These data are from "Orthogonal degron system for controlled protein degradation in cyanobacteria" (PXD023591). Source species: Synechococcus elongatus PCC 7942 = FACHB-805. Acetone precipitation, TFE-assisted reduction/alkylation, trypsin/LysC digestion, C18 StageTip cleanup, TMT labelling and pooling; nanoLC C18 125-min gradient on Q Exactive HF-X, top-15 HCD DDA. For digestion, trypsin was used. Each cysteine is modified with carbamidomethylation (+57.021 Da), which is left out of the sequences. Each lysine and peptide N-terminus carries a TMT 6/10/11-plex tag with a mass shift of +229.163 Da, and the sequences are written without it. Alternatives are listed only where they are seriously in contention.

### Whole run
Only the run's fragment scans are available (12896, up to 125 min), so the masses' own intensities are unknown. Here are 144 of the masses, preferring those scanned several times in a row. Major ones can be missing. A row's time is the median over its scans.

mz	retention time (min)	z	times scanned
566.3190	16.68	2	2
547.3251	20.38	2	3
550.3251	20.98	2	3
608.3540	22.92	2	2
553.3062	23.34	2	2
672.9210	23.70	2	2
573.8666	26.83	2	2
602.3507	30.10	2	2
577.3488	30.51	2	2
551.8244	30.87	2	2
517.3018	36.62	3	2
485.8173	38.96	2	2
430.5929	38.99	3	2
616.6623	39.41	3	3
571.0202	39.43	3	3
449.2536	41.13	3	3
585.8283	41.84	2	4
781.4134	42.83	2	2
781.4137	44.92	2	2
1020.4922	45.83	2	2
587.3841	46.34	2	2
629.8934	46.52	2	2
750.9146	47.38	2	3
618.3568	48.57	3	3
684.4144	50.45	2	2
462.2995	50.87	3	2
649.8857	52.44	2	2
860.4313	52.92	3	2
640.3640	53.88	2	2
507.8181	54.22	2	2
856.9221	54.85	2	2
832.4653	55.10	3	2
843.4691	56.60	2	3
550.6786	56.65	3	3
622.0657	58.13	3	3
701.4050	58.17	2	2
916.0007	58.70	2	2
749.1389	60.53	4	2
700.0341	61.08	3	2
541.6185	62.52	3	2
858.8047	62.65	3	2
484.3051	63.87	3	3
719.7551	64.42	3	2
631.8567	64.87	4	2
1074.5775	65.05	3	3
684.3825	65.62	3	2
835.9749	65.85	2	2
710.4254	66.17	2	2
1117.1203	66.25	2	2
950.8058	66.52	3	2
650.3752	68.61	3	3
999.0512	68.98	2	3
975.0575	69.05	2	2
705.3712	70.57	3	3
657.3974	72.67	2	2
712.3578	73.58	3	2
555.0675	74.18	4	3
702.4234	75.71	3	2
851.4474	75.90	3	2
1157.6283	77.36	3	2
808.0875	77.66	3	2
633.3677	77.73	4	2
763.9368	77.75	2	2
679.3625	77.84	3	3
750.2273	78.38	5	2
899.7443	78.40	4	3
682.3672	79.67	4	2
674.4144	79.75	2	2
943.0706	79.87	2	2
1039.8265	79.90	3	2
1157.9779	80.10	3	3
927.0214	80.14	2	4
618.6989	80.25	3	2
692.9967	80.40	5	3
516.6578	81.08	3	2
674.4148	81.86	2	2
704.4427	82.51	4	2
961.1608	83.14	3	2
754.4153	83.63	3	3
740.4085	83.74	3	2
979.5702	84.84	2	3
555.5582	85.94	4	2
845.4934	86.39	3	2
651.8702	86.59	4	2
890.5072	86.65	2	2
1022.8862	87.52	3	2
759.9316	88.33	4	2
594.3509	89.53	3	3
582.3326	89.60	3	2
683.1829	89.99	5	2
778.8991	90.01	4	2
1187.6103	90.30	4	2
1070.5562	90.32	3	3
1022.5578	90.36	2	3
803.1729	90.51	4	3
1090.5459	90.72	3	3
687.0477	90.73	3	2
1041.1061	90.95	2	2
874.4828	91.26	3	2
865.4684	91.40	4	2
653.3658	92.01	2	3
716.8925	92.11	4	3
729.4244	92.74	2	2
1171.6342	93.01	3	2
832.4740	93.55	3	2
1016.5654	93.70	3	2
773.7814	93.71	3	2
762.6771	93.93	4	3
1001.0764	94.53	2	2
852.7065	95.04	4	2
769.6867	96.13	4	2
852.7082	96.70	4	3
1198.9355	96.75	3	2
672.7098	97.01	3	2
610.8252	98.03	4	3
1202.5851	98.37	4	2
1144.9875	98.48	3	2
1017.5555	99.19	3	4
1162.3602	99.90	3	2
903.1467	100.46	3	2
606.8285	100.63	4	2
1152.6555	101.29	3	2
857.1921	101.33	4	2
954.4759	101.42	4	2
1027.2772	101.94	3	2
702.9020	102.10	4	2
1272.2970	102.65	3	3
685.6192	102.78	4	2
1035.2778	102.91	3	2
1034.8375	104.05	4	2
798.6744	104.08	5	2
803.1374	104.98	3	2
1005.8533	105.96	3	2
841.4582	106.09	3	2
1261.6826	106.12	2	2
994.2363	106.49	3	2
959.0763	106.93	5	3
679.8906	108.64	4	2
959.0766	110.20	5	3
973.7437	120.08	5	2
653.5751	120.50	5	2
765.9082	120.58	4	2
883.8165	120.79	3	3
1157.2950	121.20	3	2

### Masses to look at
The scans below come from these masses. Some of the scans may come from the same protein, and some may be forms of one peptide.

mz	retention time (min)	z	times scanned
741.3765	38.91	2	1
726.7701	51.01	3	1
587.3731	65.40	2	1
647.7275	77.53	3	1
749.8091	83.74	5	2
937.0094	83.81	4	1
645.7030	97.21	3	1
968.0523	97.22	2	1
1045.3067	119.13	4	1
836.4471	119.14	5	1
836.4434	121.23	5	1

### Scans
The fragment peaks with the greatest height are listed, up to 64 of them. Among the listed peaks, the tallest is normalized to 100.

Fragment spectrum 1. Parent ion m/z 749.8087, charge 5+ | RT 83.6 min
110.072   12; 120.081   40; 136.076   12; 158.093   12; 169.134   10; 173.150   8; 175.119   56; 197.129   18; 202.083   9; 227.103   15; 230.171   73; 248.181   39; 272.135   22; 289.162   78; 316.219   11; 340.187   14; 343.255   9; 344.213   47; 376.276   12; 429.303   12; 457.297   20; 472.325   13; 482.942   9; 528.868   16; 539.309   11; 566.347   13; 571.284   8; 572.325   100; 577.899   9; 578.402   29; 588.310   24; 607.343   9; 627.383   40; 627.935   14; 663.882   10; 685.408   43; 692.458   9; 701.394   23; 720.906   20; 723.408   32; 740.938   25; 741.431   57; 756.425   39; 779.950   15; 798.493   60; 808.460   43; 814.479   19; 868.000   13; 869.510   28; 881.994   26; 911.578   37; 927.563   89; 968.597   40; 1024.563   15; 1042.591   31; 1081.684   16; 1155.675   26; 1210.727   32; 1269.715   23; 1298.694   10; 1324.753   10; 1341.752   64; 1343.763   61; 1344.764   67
Proposed peptide: LVLARPHDQEGIGFVGEVNSVNSEVIEPLLER (0.90)
Protein: Acetylglutamate kinase (argB, Q6V1L5)
Peak labels: 110.072: imm(H); 120.081: imm(F); 158.093: y1-NH3; 175.119: y1; 230.171: tag ion; 340.187: int. IEP; 343.255: b1; 539.309: b13^3+; 566.347: b8^2+; 627.383: y5; 723.408: b11^2+; 756.425: y6; 779.950: b12^2+; 808.460: b13^2+; 869.510: y7; 881.994: b14^2+; 1024.563: b17^2+; 1298.694: y11
Likely interfering peptide: NLDLLLGLENR, charge 2, m/z 749.94; its peaks: 289.162: y2; 457.297: b2; 572.325: b3; 588.310: y5; 685.408: b4; 701.394: y6; 798.493: b5; 814.479: y7; 911.578: b6; 927.563: y8; 968.597: b7; 1042.591: y9; 1081.684: b8; 1155.675: y10; 1210.727: b9

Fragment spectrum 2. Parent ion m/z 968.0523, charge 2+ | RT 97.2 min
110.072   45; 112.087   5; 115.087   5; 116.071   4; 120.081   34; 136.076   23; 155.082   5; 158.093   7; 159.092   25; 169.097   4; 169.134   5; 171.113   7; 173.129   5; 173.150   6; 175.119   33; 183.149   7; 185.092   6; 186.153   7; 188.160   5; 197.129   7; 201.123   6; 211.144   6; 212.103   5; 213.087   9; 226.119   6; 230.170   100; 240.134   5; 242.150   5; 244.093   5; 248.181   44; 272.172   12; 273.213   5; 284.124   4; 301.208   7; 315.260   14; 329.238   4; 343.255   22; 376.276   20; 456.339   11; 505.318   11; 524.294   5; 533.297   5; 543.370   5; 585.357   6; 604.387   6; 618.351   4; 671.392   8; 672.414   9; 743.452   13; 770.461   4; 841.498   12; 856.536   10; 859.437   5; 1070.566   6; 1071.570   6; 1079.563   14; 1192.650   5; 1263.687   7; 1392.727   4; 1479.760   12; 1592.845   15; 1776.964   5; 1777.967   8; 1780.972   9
Proposed peptide: ILSEALPYLQQFAGR (0.99)
Protein: Acetylglutamate kinase (argB, Q6V1L5)
Peak labels: 112.087: imm(R-NH3); 120.081: imm(F); 136.076: imm(Y); 158.093: y1-NH3; 175.119: y1; 230.170: tag ion; 315.260: a1; 343.255: b1; 456.339: b2; 543.370: b3; 672.414: b4; 743.452: b5; 856.536: b6; 1079.563: y9; 1192.650: y10; 1263.687: y11; 1392.727: y12; 1479.760: y13; 1592.845: y14

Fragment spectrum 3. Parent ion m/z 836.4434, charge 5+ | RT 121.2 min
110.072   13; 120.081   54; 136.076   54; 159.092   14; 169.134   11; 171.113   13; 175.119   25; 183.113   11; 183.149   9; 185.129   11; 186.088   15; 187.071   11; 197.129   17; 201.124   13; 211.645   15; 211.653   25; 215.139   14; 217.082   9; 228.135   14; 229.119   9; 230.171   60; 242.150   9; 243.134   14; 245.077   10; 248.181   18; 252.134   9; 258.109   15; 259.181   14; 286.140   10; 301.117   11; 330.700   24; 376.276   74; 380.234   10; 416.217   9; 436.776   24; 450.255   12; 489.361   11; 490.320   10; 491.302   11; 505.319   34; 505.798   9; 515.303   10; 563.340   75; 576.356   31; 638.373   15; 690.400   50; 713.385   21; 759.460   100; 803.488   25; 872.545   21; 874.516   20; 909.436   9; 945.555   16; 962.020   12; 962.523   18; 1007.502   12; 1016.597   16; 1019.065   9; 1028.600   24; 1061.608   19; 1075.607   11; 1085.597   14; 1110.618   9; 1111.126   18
Proposed peptide: GYIPVISSVAADENGQSFNINADTVAGEIAAALNAEK (0.90)
Protein: Acetylglutamate kinase (argB, Q6V1L5)
Peak labels: 120.081: imm(F); 136.076: imm(Y); 169.134: int. PV-CO; 171.113: int. VA; 183.113: int. IS-H2O; 185.129: int. IA; 186.088: int. GQ; 187.071: int. AD; 197.129: int. PV; 201.124: int. IS; 215.139: int. EI-CO; 217.082: int. DT; 228.135: int. NI; 230.171: tag ion; 242.150: int. VAA; 243.134: int. EI; 245.077: int. DE; 258.109: int. AAD; 301.117: int. ENG; 376.276: y1; 450.255: b2; 505.319: y2; 563.340: b3; 576.356: y3; 690.400: y4; 759.460: b5; 803.488: y5; 872.545: b6; 874.516: y6; 945.555: y7; 1016.597: y8; 1028.600: b8-H2O

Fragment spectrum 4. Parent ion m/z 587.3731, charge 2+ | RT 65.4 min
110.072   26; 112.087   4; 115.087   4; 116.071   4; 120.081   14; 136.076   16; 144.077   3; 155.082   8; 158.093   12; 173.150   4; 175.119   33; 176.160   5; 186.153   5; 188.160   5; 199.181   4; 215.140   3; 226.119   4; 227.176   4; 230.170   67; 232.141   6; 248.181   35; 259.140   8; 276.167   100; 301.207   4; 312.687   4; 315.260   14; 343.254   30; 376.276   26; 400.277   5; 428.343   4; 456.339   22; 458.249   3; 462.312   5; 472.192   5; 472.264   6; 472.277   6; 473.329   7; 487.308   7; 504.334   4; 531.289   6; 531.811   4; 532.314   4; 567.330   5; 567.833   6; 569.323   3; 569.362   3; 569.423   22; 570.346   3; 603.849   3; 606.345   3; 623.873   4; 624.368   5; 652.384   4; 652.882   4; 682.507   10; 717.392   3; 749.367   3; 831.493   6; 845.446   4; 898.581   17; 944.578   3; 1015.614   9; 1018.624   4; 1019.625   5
Proposed peptide: LILLTDTR (0.99)
Protein: Acetylglutamate kinase (argB, Q6V1L5)
Peak labels: 112.087: imm(R-NH3); 158.093: y1-NH3; 175.119: y1; 199.181: int. IL-CO; 215.140: int. LT; 227.176: int. IL; 230.170: tag ion; 259.140: y2-NH3; 276.167: y2; 315.260: a1; 343.254: b1; 428.343: a2; 456.339: b2; 569.423: b3; 682.507: b4; 831.493: y7; 898.581: b6

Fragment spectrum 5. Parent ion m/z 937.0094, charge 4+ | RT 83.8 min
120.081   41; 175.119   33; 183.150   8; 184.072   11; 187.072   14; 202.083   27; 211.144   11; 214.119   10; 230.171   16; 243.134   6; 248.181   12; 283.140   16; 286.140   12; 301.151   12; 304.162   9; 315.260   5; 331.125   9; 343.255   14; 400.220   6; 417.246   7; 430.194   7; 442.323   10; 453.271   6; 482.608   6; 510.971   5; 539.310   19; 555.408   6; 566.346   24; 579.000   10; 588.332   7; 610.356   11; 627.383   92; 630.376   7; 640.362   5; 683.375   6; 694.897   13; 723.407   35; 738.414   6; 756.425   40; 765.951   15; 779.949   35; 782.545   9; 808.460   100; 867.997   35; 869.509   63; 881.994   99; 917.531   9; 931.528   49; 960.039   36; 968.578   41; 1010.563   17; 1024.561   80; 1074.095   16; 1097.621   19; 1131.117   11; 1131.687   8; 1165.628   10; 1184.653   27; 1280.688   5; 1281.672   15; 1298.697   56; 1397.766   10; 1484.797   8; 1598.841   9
The same neutral mass as scan 1, at another charge and at about the same time. Shared peaks include scan 1's b13^3+, b14^2+, b17^2+, y1, y5, y6, y7 and y11.
Proposed peptide: LVLARPHDQEGIGFVGEVNSVNSEVIEPLLER (0.99)
Protein: Acetylglutamate kinase (argB, Q6V1L5)
Peak labels: 120.081: imm(F); 175.119: y1; 183.150: int. PL-CO; 184.072: int. NS-H2O; 187.072: int. EG; 202.083: int. NS; 211.144: int. PL; 214.119: int. VN; 230.171: tag ion; 243.134: int. IE; 283.140: int. VNS-H2O; 286.140: int. VGE; 301.151: int. VNS; 304.162: y2; 315.260: a1; 331.125: int. NSE; 343.255: b1; 400.220: y3-NH3; 417.246: y3; 430.194: int. EVNS; 442.323: b2; 453.271: int. IEPL; 482.608: b11^3+; 539.310: b13^3+; 555.408: b3; 566.346: b8^2+; 588.332: b14^3+; 610.356: y5-NH3; 627.383: y5; 630.376: b9^2+; 640.362: b16^3+; 683.375: b17^3+; 694.897: b10^2+; 723.407: b11^2+; 738.414: y6-H2O; 756.425: y6; 779.949: b12^2+; 782.545: b5; 808.460: b13^2+; 869.509: y7; 881.994: b14^2+; 931.528: b15^2+; 960.039: b16^2+; 968.578: y8; 1024.561: b17^2+; 1074.095: b18^2+; 1097.621: y9; 1131.117: b19^2+; 1131.687: b8; 1165.628: b20-H2O^2+; 1184.653: y10; 1280.688: y11-H2O; 1281.672: y11-NH3; 1298.697: y11; 1397.766: y12; 1484.797: y13; 1598.841: y14

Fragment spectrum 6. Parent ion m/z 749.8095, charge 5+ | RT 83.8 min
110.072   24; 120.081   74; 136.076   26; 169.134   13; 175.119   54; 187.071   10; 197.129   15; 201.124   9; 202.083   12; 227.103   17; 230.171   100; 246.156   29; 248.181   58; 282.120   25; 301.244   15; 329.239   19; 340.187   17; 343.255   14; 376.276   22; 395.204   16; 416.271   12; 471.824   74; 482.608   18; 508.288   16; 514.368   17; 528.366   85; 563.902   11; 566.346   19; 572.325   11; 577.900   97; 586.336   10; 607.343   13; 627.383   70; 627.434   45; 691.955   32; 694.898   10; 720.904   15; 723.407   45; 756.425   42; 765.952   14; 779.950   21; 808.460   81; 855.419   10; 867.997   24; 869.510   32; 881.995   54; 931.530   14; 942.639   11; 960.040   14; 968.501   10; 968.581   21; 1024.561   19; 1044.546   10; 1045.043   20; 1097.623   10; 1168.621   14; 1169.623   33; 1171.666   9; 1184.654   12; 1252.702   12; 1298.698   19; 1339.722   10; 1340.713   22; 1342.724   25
The same neutral mass as scan 5, at another charge and at about the same time. Recurring here: that scan's y1, y5, y6, y7, y8, y9, y10 and y11.
Proposed peptide: LVLARPHDQEGIGFVGEVNSVNSEVIEPLLER (0.99)
Protein: Acetylglutamate kinase (argB, Q6V1L5)
Peak labels: 110.072: imm(H); 120.081: imm(F); 175.119: y1; 230.171: tag ion; 340.187: int. IEP; 343.255: b1; 482.608: b11^3+; 566.346: b8^2+; 627.383: y5; 694.898: b10^2+; 723.407: b11^2+; 756.425: y6; 779.950: b12^2+; 808.460: b13^2+; 869.510: y7; 881.995: b14^2+; 931.530: b15^2+; 960.040: b16^2+; 968.581: y8; 1024.561: b17^2+; 1097.623: y9; 1184.654: y10; 1298.698: y11

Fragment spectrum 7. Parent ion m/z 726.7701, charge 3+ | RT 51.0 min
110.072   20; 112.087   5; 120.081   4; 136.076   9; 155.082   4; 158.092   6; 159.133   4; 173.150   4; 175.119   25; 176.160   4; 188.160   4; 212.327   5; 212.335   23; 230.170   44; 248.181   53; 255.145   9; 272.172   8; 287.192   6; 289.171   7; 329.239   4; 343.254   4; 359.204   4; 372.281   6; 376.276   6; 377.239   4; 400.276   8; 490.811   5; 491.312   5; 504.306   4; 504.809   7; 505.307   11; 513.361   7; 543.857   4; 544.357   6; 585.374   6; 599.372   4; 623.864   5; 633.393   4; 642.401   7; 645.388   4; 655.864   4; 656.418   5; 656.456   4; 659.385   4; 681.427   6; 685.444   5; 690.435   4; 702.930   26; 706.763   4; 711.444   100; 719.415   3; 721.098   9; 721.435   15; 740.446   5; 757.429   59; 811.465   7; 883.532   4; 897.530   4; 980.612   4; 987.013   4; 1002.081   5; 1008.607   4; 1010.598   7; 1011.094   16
Proposed peptide: GILEDPKRPESLIPR (0.99)
Protein: Acetylglutamate kinase (argB, Q6V1L5)
Peak labels: 112.087: imm(R-NH3); 158.092: y1-NH3; 175.119: y1; 230.170: tag ion; 255.145: y2-NH3; 272.172: y2; 287.192: b1; 372.281: a2; 400.276: b2; 513.361: b3; 585.374: y5; 642.401: b4; 702.930: y10-NH3^2+; 711.444: y10^2+; 721.098: parent-NH3^3+; 721.435: parent-NH3^3+ 13C; 757.429: b5; 811.465: y7; 897.530: b12^2+

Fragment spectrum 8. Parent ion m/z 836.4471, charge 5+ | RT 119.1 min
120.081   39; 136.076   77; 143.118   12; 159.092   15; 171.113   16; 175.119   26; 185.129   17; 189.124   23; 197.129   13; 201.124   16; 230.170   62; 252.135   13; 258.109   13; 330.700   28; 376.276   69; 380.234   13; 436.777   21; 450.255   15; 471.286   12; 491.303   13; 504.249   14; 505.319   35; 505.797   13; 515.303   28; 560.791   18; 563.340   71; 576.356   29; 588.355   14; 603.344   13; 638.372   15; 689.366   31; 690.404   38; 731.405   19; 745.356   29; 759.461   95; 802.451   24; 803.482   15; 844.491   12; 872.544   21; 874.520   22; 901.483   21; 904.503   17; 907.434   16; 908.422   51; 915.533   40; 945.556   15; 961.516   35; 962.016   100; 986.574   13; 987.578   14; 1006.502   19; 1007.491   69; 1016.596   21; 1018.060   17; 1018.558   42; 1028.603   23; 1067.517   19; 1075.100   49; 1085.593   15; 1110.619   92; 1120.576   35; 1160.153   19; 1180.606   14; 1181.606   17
The same precursor as scan 3, but 2 min earlier. Shared peaks include that scan's y1, y2, y3, y4, y5, y6, y7 and y8.
Proposed peptide: GYIPVISSVAADENGQSFNINADTVAGEIAAALNAEK (0.90)
Protein: Acetylglutamate kinase (argB, Q6V1L5)
Peak labels: 120.081: imm(F); 136.076: imm(Y); 230.170: tag ion; 258.109: int. AAD; 376.276: y1; 450.255: b2; 505.319: y2; 563.340: b3; 576.356: y3; 690.404: y4; 759.461: b5; 803.482: y5; 872.544: b6; 874.520: y6; 945.556: y7; 1016.596: y8; 1028.603: b8-H2O

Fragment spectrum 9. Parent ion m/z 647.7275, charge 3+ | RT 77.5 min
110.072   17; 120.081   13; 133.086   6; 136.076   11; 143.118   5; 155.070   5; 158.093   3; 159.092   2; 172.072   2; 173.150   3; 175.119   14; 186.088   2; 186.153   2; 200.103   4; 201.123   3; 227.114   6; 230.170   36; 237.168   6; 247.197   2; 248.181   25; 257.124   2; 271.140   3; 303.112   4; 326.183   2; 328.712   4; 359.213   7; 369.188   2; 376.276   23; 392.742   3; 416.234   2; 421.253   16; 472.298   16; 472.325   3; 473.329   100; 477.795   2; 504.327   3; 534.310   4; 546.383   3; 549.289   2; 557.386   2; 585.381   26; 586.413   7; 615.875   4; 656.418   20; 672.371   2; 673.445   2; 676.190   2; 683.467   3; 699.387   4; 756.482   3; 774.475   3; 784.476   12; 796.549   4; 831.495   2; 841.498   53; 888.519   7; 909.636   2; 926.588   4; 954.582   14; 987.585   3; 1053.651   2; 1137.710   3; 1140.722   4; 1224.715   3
Proposed peptide: ELIAQGIVGGGMIPK (0.99)
Protein: Acetylglutamate kinase (argB, Q6V1L5)
Peak labels: 158.093: int. QG-CO; 172.072: int. GGG; 186.088: int. QG; 200.103: int. AQ; 230.170: tag ion; 237.168: y2^2+; 257.124: int. AQG; 271.140: int. VGGG; 303.112: int. GGGM; 359.213: b1; 376.276: y1; 472.298: b2; 473.329: y2; 557.386: a3; 585.381: b3; 586.413: y3; 656.418: b4; 756.482: a5; 774.475: y5; 784.476: b5; 831.495: y6; 841.498: b6; 888.519: y7; 926.588: a7; 954.582: b7; 987.585: y8; 1053.651: b8; 1224.715: b11

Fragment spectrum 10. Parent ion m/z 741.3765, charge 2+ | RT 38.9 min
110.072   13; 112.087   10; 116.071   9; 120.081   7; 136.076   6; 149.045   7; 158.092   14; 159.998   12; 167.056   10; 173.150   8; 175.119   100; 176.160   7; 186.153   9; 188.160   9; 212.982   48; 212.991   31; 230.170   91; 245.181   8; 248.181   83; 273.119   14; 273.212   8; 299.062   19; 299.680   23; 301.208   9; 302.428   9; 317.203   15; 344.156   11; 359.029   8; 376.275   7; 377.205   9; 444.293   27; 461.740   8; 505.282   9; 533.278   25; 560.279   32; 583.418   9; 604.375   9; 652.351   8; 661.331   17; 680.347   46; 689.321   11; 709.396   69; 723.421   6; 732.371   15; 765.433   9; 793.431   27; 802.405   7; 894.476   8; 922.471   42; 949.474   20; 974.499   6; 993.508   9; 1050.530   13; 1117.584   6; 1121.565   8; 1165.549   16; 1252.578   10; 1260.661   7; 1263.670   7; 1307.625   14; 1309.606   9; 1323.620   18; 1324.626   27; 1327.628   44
Proposed peptide: SSEFIEAGAADR (0.99)
Protein: Acetylglutamate kinase (argB, Q6V1L5)
Peak labels: 112.087: imm(R-NH3); 120.081: imm(F); 158.092: y1-NH3; 175.119: y1; 230.170: tag ion; 273.119: y2-NH3; 317.203: b1; 344.156: y3-NH3; 505.282: a3; 533.278: b3; 560.279: y6; 652.351: a4; 680.347: b4; 689.321: y7; 732.371: parent-H2O^2+; 765.433: a5; 793.431: b5; 802.405: y8; 894.476: a6; 922.471: b6; 949.474: y9; 993.508: b7; 1050.530: b8; 1121.565: b9; 1165.549: y11; 1307.625: b11

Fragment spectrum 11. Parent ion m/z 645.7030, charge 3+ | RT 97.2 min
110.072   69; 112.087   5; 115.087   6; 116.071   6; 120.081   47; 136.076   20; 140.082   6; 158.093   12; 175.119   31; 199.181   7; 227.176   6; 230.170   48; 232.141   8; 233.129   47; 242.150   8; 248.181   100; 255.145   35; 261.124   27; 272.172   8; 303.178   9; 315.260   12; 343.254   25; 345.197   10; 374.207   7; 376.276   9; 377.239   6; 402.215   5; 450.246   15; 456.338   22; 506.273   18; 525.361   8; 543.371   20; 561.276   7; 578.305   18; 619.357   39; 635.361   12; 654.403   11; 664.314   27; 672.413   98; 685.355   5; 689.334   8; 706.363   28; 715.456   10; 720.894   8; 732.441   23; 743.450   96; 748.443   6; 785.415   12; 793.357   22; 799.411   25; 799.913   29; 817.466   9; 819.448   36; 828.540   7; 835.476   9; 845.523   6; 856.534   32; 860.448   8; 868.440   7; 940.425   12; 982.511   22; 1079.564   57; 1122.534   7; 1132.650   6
Same neutral mass as scan 2, in a different charge state and at about the same time. Shared peaks include that scan's b1, b2, b3, b4, b5, b6, y1 and y9.
Proposed peptide: ILSEALPYLQQFAGR (0.99)
Protein: Acetylglutamate kinase (argB, Q6V1L5)
Peak labels: 112.087: imm(R-NH3); 120.081: imm(F); 136.076: imm(Y); 158.093: y1-NH3; 175.119: y1; 230.170: tag ion; 232.141: y2; 233.129: int. PY-CO; 242.150: int. LQ; 261.124: int. PY; 303.178: y3; 315.260: a1; 343.254: b1; 374.207: int. LPY; 450.246: y4; 456.338: b2; 525.361: b3-H2O; 543.371: b3; 561.276: y5-NH3; 578.305: y5; 654.403: b4-H2O; 672.413: b4; 689.334: y6-NH3; 706.363: y6; 715.456: a5; 743.450: b5; 819.448: y7; 828.540: a6; 856.534: b6; 982.511: y8; 1079.564: y9

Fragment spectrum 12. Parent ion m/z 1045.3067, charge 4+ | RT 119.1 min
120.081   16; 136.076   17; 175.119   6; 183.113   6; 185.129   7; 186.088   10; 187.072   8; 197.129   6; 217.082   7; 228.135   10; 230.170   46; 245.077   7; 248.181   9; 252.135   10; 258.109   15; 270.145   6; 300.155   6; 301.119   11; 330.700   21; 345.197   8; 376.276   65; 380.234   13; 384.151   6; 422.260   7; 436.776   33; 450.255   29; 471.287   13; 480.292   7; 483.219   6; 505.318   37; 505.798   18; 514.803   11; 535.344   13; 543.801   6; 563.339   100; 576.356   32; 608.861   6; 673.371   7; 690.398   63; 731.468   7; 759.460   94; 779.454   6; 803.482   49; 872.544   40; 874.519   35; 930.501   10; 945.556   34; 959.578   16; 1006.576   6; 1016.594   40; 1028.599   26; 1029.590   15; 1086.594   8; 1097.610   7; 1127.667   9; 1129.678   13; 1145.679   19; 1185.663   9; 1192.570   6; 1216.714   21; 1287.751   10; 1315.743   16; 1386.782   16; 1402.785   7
The same neutral mass as scan 8, in a different charge state and at about the same time. Shared peaks include that scan's y1, y2, y3, y4, y5, y6, y7 and y8.
Proposed peptide: GYIPVISSVAADENGQSFNINADTVAGEIAAALNAEK (0.90)
Protein: Acetylglutamate kinase (argB, Q6V1L5)
Peak labels: 120.081: imm(F); 136.076: imm(Y); 185.129: int. IA; 186.088: int. GQ; 187.072: int. AD; 197.129: int. PV; 217.082: int. DT; 228.135: int. NI; 230.170: tag ion; 245.077: int. DE; 258.109: int. AAD; 300.155: int. GEI; 376.276: y1; 422.260: a2; 450.255: b2; 505.318: y2; 535.344: a3; 563.339: b3; 576.356: y3; 673.371: y4-NH3; 690.398: y4; 731.468: a5; 759.460: b5; 803.482: y5; 872.544: b6; 874.519: y6; 945.556: y7; 959.578: b7; 1016.594: y8; 1028.599: b8-H2O; 1127.667: b9-H2O; 1129.678: y9; 1145.679: b9; 1216.714: b10; 1287.751: b11; 1315.743: y11; 1386.782: y12; 1402.785: b12

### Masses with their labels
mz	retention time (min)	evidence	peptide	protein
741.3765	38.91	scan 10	SSEFIEAGAADR	argB
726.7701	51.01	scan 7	GILEDPKRPESLIPR	argB
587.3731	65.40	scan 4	LILLTDTR	argB
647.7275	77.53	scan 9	ELIAQGIVGGGMIPK	argB
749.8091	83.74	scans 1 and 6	LVLARPHDQEGIGFVGEVNSVNSEVIEPLLER	argB
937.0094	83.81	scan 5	LVLARPHDQEGIGFVGEVNSVNSEVIEPLLER	argB
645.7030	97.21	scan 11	ILSEALPYLQQFAGR	argB
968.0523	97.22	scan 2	ILSEALPYLQQFAGR	argB
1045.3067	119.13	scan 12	GYIPVISSVAADENGQSFNINADTVAGEIAAALNAEK	argB
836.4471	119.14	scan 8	GYIPVISSVAADENGQSFNINADTVAGEIAAALNAEK	argB
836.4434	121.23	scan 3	GYIPVISSVAADENGQSFNINADTVAGEIAAALNAEK	argB

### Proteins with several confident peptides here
- Scans 1, 2, 3, 4, 5, 6, 7, 8, 9, 10, 11 and 12: 7 peptides of Acetylglutamate kinase (argB, Q6V1L5). These scans cover residues 2-13, 16-30, 135-226 and 234-248 of its 301 residues.